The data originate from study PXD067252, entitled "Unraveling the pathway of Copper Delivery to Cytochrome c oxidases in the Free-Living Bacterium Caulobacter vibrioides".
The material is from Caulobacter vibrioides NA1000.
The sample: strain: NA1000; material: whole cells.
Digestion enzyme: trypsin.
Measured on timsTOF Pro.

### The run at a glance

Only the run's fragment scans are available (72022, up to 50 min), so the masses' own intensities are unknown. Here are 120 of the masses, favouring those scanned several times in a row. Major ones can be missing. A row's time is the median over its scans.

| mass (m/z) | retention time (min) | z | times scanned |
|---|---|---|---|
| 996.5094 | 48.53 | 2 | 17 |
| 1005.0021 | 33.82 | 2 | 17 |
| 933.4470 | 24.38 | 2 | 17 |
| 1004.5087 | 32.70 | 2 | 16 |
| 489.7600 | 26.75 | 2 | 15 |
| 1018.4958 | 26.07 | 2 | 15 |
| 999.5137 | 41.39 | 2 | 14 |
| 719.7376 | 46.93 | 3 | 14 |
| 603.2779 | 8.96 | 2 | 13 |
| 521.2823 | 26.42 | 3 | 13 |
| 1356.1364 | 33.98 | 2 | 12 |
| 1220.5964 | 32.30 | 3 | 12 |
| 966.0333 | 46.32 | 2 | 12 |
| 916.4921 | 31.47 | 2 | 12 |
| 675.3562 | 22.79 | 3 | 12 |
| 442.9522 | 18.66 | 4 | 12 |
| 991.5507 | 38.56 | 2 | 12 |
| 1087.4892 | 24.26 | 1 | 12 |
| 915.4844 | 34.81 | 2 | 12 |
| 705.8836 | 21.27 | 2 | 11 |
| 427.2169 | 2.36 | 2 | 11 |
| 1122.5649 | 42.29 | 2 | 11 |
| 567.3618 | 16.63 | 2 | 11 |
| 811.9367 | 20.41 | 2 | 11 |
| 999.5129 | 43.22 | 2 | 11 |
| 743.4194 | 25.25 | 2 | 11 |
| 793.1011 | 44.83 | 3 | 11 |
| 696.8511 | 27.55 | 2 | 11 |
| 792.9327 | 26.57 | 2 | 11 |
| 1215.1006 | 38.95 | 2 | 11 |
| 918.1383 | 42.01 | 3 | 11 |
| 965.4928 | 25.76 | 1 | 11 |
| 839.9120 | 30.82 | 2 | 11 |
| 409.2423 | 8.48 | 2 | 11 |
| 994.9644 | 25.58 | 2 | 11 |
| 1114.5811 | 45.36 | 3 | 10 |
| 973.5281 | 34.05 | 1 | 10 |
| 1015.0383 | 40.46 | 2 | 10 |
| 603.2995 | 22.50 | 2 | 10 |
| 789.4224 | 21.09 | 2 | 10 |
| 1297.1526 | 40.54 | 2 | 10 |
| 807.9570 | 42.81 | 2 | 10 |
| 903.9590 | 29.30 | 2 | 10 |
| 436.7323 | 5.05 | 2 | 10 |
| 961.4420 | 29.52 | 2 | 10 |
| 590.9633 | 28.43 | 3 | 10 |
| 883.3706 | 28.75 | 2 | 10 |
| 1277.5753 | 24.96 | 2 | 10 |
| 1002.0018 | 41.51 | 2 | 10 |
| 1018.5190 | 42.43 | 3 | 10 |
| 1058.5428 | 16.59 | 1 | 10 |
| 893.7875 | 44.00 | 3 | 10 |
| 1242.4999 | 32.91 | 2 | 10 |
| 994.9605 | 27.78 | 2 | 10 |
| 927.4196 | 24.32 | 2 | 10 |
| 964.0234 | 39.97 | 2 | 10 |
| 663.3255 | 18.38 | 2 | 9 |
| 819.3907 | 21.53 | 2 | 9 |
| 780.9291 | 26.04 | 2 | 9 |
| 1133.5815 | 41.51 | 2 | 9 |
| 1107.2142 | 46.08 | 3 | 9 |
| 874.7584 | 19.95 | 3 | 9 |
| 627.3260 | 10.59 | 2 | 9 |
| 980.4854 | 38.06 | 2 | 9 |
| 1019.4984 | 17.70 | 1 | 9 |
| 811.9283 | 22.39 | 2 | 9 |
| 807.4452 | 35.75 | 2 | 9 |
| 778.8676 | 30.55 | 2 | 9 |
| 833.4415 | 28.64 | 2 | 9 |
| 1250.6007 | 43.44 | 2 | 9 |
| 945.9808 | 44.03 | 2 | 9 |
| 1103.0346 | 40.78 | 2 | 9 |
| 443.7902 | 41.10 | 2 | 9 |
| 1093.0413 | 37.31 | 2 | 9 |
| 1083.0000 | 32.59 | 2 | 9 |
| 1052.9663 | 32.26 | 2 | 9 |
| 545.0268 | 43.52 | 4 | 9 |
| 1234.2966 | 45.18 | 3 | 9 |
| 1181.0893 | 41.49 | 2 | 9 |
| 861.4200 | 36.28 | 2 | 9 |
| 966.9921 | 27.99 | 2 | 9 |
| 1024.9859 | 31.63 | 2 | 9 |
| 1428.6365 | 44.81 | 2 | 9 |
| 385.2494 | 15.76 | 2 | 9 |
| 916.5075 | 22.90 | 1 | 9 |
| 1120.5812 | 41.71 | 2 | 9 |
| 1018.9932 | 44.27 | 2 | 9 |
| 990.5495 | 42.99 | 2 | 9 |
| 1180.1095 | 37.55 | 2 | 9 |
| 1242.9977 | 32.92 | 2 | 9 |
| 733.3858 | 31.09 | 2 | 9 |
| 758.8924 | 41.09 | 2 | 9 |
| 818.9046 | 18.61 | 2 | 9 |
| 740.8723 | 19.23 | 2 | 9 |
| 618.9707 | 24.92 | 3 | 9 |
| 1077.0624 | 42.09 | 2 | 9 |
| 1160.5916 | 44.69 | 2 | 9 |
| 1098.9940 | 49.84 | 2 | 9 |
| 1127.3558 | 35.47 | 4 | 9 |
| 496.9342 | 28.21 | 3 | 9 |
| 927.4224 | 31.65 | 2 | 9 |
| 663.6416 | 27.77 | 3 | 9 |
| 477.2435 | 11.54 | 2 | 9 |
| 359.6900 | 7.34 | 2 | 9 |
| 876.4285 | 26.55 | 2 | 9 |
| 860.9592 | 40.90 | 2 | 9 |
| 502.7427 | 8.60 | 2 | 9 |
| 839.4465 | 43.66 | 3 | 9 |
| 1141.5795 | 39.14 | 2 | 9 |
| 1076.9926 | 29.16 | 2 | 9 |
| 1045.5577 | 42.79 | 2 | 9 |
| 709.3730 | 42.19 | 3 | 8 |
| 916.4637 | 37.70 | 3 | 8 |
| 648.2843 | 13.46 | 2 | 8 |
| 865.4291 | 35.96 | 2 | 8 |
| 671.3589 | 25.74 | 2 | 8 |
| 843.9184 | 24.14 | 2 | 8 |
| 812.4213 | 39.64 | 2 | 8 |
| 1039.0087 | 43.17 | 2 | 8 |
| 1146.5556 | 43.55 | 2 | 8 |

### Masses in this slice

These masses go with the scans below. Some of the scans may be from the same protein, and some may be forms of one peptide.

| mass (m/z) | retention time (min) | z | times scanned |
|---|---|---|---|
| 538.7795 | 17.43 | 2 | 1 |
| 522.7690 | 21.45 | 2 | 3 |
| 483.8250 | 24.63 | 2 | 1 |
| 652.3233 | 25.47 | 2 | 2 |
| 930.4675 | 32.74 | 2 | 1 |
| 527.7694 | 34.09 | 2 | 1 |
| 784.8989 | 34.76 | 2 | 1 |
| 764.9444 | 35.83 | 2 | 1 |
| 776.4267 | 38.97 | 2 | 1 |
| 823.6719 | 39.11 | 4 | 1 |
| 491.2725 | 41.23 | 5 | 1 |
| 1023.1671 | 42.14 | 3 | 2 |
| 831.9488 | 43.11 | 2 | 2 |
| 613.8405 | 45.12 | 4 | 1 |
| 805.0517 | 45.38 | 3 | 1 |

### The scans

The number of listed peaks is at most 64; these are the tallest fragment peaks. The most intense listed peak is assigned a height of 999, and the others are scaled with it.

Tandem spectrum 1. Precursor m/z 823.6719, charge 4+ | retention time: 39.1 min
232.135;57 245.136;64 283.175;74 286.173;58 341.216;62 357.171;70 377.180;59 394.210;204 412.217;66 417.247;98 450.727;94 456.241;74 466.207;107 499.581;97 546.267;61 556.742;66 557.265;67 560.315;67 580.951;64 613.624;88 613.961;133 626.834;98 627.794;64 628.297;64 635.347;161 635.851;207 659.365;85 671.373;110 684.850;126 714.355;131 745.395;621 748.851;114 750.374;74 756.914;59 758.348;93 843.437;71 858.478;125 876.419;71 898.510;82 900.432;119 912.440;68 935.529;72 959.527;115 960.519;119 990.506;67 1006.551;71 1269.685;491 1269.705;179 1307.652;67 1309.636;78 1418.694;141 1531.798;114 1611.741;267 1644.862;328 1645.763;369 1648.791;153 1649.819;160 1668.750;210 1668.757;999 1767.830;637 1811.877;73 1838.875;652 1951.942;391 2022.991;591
Interpretation: HEAGAPSLHPDAALEDGVALAPNVTIGQGASIGR
Estimated confidence: 0.90
Next best: none close
Identified fragments: 412.217 internal PNVT | 450.727 b9++ | 466.207 b5 | 499.581 b15+++ | 560.315 y6 | 613.624 b19+++ | 613.961 b19+++ isotope | 626.834 y13-NH3++ | 627.794 b13++ | 628.297 b13++ isotope | 635.347 y13++ | 635.851 y13++ isotope | 745.395 y8 | 748.851 b15++ | 858.478 y9 | 900.432 b9 | 959.527 y10 | 1269.685 y13 | 1611.741 b16 | 1668.757 b17 | 1767.830 b18 | 1838.875 b19 | 1951.942 b20 | 2022.991 b21
Probably co-isolated: VLQDADAIYLEEIR, 2+, precursor 824.43. Ions: 341.216 b3 | 417.247 y3 | 1006.551 y8 | 1307.652 y11

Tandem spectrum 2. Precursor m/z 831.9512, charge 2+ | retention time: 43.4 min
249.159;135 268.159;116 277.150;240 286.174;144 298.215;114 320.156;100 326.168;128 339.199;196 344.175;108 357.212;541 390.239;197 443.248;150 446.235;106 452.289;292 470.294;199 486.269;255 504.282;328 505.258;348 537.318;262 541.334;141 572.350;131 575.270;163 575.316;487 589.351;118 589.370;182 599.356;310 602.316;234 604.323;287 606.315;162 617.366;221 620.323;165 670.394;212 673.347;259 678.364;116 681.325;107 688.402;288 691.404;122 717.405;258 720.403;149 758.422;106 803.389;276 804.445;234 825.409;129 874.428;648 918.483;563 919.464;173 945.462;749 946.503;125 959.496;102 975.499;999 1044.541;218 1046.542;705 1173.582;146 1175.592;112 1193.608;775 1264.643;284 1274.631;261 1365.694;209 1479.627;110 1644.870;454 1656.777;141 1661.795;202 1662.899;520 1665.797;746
Interpretation: IALTAFAGNSIVQAMR
Estimated confidence: 0.99
Next best: none close
Identified fragments: 286.174 internal ALT | 298.215 b3 | 357.212 internal ALTA | 452.289 b5-H2O | 470.294 b5 | 505.258 y4 | 589.370 a6 | 599.356 b6-H2O | 604.323 y5 | 617.366 b6 | 670.394 b7-H2O | 688.402 b7 | 717.405 y6 | 804.445 y7 | 918.483 y8 | 946.503 b10 | 975.499 y9 | 1046.542 y10 | 1175.592 y11-H2O | 1193.608 y11 | 1264.643 y12 | 1365.694 y13 | 1662.899 prec
Probably co-isolated: LYLTEVAAEVEGDVR, 2+, precursor 832.43. Ions: 390.239 b3 | 446.235 y4 | 803.389 y7 | 874.428 y8 | 945.462 y9

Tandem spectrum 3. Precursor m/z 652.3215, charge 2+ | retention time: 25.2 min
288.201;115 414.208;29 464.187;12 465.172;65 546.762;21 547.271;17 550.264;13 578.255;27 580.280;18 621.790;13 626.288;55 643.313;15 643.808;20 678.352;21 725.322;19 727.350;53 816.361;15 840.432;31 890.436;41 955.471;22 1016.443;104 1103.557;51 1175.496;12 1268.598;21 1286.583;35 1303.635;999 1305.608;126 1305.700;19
Interpretation: AEGRPDFAGDLR
Estimated confidence: 0.90
Next best: none close
Identified fragments: 288.201 y2 | 414.208 b4 | 626.288 b6 | 643.313 prec-H2O++ | 643.808 prec-NH3++ | 678.352 y6 | 890.436 y8 | 1016.443 b10 | 1103.557 y10 | 1303.635 prec

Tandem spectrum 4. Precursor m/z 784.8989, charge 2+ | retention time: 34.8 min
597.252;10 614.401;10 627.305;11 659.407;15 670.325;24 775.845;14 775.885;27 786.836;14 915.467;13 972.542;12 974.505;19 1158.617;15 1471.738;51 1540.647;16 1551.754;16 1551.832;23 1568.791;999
Interpretation: PPTDADTAADLALAAR
Estimated confidence: 0.90
Next best: none close
Identified fragments: 597.252 b6 | 614.401 y6 | 775.885 prec-H2O++ | 972.542 y10 | 1158.617 y12 | 1471.738 y15 | 1568.791 prec

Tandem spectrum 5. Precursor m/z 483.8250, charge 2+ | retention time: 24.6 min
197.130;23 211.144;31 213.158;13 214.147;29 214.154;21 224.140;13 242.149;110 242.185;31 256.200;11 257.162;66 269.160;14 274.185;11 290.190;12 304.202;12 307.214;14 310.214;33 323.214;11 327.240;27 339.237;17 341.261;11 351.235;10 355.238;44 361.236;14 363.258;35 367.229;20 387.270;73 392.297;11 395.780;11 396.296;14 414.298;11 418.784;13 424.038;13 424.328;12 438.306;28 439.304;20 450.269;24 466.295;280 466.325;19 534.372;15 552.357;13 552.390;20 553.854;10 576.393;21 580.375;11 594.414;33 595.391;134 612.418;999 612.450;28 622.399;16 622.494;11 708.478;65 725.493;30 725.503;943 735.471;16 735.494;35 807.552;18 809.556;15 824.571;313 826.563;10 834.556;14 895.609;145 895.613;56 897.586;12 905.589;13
Interpretation: AAVLKPIVR
Estimated confidence: 0.98
Next best: none close
Identified fragments: 211.144 internal PI | 213.158 internal VL | 214.154 a3 | 224.140 b3-H2O | 242.149 b3 | 242.185 internal LK | 257.162 y2-NH3 | 274.185 y2 | 310.214 internal PIV | 327.240 a4 | 339.237 internal LKP | 355.238 b4 | 363.258 y6++ | 387.270 y3 | 438.306 internal VLKP | 466.295 b5-NH3 | 552.390 a6 | 580.375 b6 | 595.391 y5-NH3 | 612.418 y5 | 708.478 y6-NH3 | 725.503 y6 | 807.552 y7-NH3 | 824.571 y7 | 895.609 y8

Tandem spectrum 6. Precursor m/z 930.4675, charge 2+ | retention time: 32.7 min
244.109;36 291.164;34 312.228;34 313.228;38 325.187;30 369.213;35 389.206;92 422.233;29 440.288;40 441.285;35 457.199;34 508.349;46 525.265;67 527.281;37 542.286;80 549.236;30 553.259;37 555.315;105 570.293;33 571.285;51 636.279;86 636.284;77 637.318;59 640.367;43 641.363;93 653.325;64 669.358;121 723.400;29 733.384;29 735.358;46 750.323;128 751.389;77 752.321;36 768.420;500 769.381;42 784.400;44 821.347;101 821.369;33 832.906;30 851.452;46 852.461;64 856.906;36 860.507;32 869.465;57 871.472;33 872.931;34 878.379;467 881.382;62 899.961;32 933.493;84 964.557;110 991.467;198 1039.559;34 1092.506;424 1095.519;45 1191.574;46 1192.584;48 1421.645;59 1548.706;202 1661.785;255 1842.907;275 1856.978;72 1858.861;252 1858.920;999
Interpretation: VVIQDNVTLGANSC(cam)VDR
Estimated confidence: 0.99
Next best: none close
Identified fragments: 312.228 b3 | 440.288 b4 | 549.236 y4 | 555.315 b5 | 636.279 y5 | 641.363 a6 | 653.325 y12++ | 669.358 b6 | 750.323 y6 | 751.389 b7-NH3 | 768.420 b7 | 821.347 y7 | 851.452 b8-H2O | 852.461 b8-NH3 | 869.465 b8 | 878.379 y8 | 964.557 b9-H2O | 991.467 y9 | 1039.559 b10 | 1092.506 y10 | 1191.574 y11 | 1192.584 y11 isotope | 1548.706 y14 | 1661.785 y15

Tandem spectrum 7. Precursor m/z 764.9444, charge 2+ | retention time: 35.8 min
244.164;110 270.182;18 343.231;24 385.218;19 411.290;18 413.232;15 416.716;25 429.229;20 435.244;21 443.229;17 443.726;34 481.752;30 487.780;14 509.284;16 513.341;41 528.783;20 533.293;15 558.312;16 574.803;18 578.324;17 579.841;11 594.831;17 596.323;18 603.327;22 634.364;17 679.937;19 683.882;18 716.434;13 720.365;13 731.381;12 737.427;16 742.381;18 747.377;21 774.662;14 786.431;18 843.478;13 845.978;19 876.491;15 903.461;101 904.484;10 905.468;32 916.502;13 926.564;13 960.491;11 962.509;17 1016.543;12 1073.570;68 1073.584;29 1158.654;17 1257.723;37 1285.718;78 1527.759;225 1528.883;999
Interpretation: LRDFAAGTAIGIVPK
Estimated confidence: 0.99
Next best: none close
Identified fragments: 244.164 y2 | 343.231 y3 | 385.218 b3 | 416.716 b8++ | 443.229 b9-H2O++ | 443.726 b9-NH3++ | 513.341 y5 | 528.783 b11-NH3++ | 603.327 b5 | 634.364 b13-H2O++ | 731.381 b7 | 903.461 b9 | 926.564 y10 | 1016.543 b10 | 1073.570 b11 | 1257.723 a13 | 1285.718 b13 | 1528.883 prec

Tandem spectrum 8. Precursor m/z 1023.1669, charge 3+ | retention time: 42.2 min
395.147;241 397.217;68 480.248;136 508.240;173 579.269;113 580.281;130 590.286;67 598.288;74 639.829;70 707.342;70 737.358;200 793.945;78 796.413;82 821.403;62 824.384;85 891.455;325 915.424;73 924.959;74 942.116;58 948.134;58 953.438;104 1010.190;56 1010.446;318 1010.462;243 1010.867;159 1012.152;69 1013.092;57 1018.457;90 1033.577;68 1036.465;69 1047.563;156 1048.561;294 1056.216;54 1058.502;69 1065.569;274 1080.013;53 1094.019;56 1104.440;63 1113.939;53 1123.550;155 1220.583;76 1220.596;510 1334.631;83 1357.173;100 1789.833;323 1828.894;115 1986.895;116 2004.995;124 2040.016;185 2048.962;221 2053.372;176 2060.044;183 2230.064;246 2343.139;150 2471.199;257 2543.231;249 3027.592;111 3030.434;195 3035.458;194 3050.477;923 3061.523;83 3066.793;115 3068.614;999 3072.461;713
Interpretation: EPEGLAQLARPDPMIDNPIGESFSQAER
Estimated confidence: 0.90
Next best: none close
Identified fragments: 508.240 b5-H2O | 579.269 b6-H2O | 590.286 y5 | 707.342 b7-H2O | 737.358 y6 | 821.403 b8-NH3 | 824.384 y7 | 891.455 b9-H2O | 953.438 y8 | 1010.446 y9 | 1047.563 b10-H2O | 1048.561 b10-NH3 | 1065.569 b10 | 1080.013 y19++ | 1123.550 y10 | 1220.596 y11 | 1334.631 y12 | 2040.016 b19-H2O | 2230.064 y20 | 2343.139 y21 | 2471.199 y22

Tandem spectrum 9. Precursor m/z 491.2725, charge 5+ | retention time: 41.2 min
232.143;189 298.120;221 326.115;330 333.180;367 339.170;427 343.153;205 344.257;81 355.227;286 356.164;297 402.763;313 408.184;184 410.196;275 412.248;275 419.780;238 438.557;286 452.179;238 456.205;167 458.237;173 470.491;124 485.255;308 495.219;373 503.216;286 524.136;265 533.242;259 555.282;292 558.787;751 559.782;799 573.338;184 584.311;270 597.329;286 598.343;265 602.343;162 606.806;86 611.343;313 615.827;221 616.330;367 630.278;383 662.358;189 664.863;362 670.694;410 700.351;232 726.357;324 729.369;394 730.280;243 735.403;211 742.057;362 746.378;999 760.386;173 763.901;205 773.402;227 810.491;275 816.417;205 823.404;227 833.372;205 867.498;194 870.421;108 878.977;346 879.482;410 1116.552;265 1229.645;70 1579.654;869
Interpretation: VIAANAGVLVSEVIHVHERPEGR
Estimated confidence: 0.90
Next best: none close
Identified fragments: 232.143 y2 | 458.237 y4 | 558.787 y9++ | 597.329 b7 | 606.806 y10-NH3++ | 664.863 y11++ | 726.357 y6-NH3 | 763.901 y13-H2O++ | 878.977 y15++ | 879.482 y15++ isotope | 1116.552 y9 | 1229.645 y10

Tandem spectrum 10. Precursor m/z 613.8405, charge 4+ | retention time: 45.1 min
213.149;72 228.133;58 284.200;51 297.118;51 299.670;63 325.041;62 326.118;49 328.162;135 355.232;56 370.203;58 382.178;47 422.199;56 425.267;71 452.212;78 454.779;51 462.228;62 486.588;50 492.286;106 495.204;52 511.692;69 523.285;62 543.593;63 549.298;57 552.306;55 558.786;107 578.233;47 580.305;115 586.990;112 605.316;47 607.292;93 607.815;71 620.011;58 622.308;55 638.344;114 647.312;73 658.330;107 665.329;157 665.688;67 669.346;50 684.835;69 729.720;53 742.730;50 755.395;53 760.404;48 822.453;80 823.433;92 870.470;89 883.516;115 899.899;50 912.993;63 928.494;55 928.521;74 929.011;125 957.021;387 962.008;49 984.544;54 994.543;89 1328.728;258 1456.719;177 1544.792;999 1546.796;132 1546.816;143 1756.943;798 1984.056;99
Interpretation: VIAANAGVLVSEVIHVHERPEGR
Estimated confidence: 0.90
Next best: none close
Identified fragments: 228.133 internal AGV | 284.200 b3 | 328.162 internal AANA | 355.232 b4 | 486.588 y12+++ | 523.285 b6-NH3 | 558.786 y9++ | 580.305 b7-NH3 | 638.344 y17+++ | 870.470 y15-NH3++ | 928.521 y16++ | 957.021 y17++ | 1328.728 y11 | 1544.792 y13 | 1756.943 y15 | 1984.056 y18

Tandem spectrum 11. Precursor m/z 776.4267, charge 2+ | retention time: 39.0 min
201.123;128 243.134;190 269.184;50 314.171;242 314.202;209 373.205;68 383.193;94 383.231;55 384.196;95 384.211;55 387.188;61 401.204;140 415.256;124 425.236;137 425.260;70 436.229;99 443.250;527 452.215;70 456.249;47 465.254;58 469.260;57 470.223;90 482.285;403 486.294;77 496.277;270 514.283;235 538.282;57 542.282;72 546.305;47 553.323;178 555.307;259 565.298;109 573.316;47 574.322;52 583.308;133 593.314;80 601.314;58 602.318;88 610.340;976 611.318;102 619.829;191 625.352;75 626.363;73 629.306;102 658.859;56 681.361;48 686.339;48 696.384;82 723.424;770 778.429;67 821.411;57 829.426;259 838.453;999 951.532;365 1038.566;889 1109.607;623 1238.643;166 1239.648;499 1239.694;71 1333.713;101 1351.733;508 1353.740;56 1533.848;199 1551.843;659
Interpretation: SLLEASLDLGAGHLR
Estimated confidence: 0.99
Next best: none close
Identified fragments: 201.123 b2 | 243.134 internal LE | 314.171 internal LEA | 314.202 b3 | 387.188 internal ASLD | 401.204 internal LEAS | 415.256 a4 | 425.236 b4-H2O | 425.260 y3 | 443.250 b4 | 465.254 y4-NH3 | 482.285 y4 | 486.294 a5 | 496.277 b5-H2O | 514.283 b5 | 546.305 y11-H2O++ | 553.323 y5 | 555.307 y11++ | 583.308 b6-H2O | 593.314 y6-NH3 | 601.314 b6 | 610.340 y6 | 611.318 y12-NH3++ | 619.829 y12++ | 696.384 b7-H2O | 723.424 y7 | 821.411 y8-NH3 | 829.426 b8 | 838.453 y8 | 951.532 y9 | 1038.566 y10 | 1109.607 y11 | 1238.643 y12 | 1333.713 y13-H2O | 1351.733 y13 | 1551.843 prec

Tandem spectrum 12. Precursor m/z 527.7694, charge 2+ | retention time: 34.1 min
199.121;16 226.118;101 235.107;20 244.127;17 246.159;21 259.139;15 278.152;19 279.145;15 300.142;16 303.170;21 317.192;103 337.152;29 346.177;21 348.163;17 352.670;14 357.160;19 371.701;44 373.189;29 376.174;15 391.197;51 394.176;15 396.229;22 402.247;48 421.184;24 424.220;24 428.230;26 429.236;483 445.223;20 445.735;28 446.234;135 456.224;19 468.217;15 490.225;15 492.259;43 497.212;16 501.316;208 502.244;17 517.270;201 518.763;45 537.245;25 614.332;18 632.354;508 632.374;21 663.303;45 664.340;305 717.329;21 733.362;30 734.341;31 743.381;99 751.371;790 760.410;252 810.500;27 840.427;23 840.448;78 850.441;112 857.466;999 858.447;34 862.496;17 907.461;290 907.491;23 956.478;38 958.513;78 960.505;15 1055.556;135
Interpretation: FGVSFAEAAR
Estimated confidence: 0.99
Next best: none close
Identified fragments: 226.118 internal GVS-H2O | 244.127 internal GVS | 246.159 y2 | 259.139 y5++ | 317.192 y3 | 373.189 b4-H2O | 391.197 b4 | 446.234 y4 | 517.270 y5 | 518.763 prec-H2O++ | 664.340 y6 | 733.362 y7-H2O | 734.341 y7-NH3 | 751.371 y7 | 850.441 y8 | 907.461 y9

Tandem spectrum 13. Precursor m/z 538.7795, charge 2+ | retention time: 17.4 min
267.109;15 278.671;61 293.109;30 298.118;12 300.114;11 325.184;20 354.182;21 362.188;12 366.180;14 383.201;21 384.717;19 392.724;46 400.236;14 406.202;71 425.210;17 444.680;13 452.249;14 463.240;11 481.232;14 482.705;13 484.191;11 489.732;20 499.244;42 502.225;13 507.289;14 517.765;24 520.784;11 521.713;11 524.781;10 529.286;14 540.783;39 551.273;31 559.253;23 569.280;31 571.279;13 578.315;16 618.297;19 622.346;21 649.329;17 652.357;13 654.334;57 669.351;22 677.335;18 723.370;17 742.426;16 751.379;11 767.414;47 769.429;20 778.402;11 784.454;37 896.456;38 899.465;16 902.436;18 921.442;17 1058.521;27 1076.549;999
Interpretation: YELDRPQR
Estimated confidence: 0.95
Next best: none close
Identified fragments: 278.671 y4++ | 293.109 b2 | 383.201 y3-NH3 | 392.724 y6++ | 400.236 y3 | 406.202 b3 | 654.334 y5-NH3 | 677.335 b5 | 767.414 y6-NH3 | 784.454 y6 | 896.456 y7-NH3 | 902.436 b7

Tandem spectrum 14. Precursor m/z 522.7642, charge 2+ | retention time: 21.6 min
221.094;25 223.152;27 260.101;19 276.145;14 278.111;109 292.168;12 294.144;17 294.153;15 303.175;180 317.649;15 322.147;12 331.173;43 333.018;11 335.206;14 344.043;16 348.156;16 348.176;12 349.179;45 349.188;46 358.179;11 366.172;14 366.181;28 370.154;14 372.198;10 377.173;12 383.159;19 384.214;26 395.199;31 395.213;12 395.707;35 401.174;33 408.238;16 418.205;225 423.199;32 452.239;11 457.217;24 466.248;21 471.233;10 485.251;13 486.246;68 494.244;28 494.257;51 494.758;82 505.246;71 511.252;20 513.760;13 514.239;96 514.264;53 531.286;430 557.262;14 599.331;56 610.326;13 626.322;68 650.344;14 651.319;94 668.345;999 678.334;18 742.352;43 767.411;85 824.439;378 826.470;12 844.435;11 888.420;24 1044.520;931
Interpretation: GYGVHLDGAR
Estimated confidence: 0.99
Next best: none close
Identified fragments: 221.094 b2 | 260.101 b3-H2O | 278.111 b3 | 294.153 internal GVH | 303.175 y3 | 384.214 y7++ | 401.174 y4-NH3 | 418.205 y4 | 423.199 internal HLDG | 457.217 internal YGVH | 485.251 y9-H2O++ | 486.246 a5 | 494.257 y9++ | 513.760 prec-H2O++ | 514.239 b5 | 514.264 y5-NH3 | 531.286 y5 | 650.344 y6-H2O | 651.319 y6-NH3 | 668.345 y6 | 742.352 b7 | 767.411 y7 | 824.439 y8 | 1044.520 prec

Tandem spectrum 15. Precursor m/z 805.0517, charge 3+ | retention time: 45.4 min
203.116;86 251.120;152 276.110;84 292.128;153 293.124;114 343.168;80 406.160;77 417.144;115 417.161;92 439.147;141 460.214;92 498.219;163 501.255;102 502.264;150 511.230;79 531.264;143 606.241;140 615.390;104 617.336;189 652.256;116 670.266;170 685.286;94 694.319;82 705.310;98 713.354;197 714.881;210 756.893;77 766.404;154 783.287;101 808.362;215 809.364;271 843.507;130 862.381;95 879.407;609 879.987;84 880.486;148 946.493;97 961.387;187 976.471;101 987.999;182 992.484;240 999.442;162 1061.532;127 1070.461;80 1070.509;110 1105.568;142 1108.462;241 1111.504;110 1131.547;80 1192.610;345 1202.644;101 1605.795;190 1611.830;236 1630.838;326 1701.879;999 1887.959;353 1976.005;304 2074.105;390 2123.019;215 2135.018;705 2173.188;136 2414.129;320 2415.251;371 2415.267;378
Interpretation: FMC(cam)SWATTPEMVEDLGAALKR
Estimated confidence: 0.90
Next best: none close
Identified fragments: 251.120 a2 | 439.147 b3 | 615.390 y6 | 714.881 y13++ | 756.893 y14-NH3++ | 783.287 b6 | 843.507 y8 | 987.999 y18++ | 1111.504 b20-NH3++ | 1202.644 y11 | 1630.838 y15 | 1701.879 y16 | 1887.959 y17 | 2135.018 y19

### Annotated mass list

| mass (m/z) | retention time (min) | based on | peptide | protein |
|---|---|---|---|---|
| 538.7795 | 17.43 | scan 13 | YELDRPQR | Cupin domain transcriptional regulator (A0A0H3C8W9) |
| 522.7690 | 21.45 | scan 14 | GYGVHLDGAR | Low-specificity L-threonine aldolase (A0A0H3CBP0) |
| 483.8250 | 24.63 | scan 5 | AAVLKPIVR | Molybdenum cofactor sulfurase related protein (A0A0H3C6N0) |
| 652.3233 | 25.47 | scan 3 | AEGRPDFAGDLR | Molybdenum cofactor sulfurase related protein (A0A0H3C6N0) |
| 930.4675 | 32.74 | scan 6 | VVIQDNVTLGANSC(cam)VDR | lpxD |
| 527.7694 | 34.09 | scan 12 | FGVSFAEAAR | lysA |
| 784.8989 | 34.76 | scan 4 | PPTDADTAADLALAAR | Cupin domain transcriptional regulator (A0A0H3C8W9) |
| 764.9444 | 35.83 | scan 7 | LRDFAAGTAIGIVPK | TVP38/TMEM64 family membrane protein (A0A0H3C8D5) |
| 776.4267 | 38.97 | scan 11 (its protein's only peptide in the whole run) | SLLEASLDLGAGHLR | ABC-type spermidine/putrescine transport system, permease component II (A0A0H3CB62) (rests on one peptide) |
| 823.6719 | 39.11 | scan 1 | HEAGAPSLHPDAALEDGVALAPNVTIGQGASIGR | lpxD |
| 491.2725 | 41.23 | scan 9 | VIAANAGVLVSEVIHVHERPEGR | lysA |
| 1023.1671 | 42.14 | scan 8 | EPEGLAQLARPDPMIDNPIGESFSQAER | ftrB |
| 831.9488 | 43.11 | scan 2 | IALTAFAGNSIVQAMR | TVP38/TMEM64 family membrane protein (A0A0H3C8D5) |
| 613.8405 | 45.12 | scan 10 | VIAANAGVLVSEVIHVHERPEGR | lysA |
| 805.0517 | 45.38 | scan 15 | FMC(cam)SWATTPEMVEDLGAALKR | Low-specificity L-threonine aldolase (A0A0H3CBP0) |

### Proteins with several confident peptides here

- Scans 1 and 6: 2 peptides of UDP-3-O-acylglucosamine N-acyltransferase (lpxD, B8GWR3). These scans cover residues 109-142 and 210-226 of its 339 residues.
- Scans 2 and 7: 2 peptides of TVP38/TMEM64 family membrane protein (CCNA_01607, A0A0H3C8D5). These scans cover residues 170-200 of its 239 residues.
- Scans 3 and 5: 2 peptides of Molybdenum cofactor sulfurase related protein (CCNA_00915, A0A0H3C6N0). These scans cover residues 87-98 and 194-202 of its 253 residues.
- Scans 4 and 13: 2 peptides of Cupin domain transcriptional regulator (CCNA_02073, A0A0H3C8W9). These scans cover residues 2-17 and 128-135 of its 199 residues.
- Scans 9, 10 and 12: 2 peptides of Diaminopimelate decarboxylase (lysA, A0A0H3C9G7). These scans cover residues 174-183 and 281-303 of its 421 residues.
- Scans 14 and 15: 2 peptides of Low-specificity L-threonine aldolase (CCNA_03190, A0A0H3CBP0). These scans cover residues 171-180 and 322-342 of its 344 residues.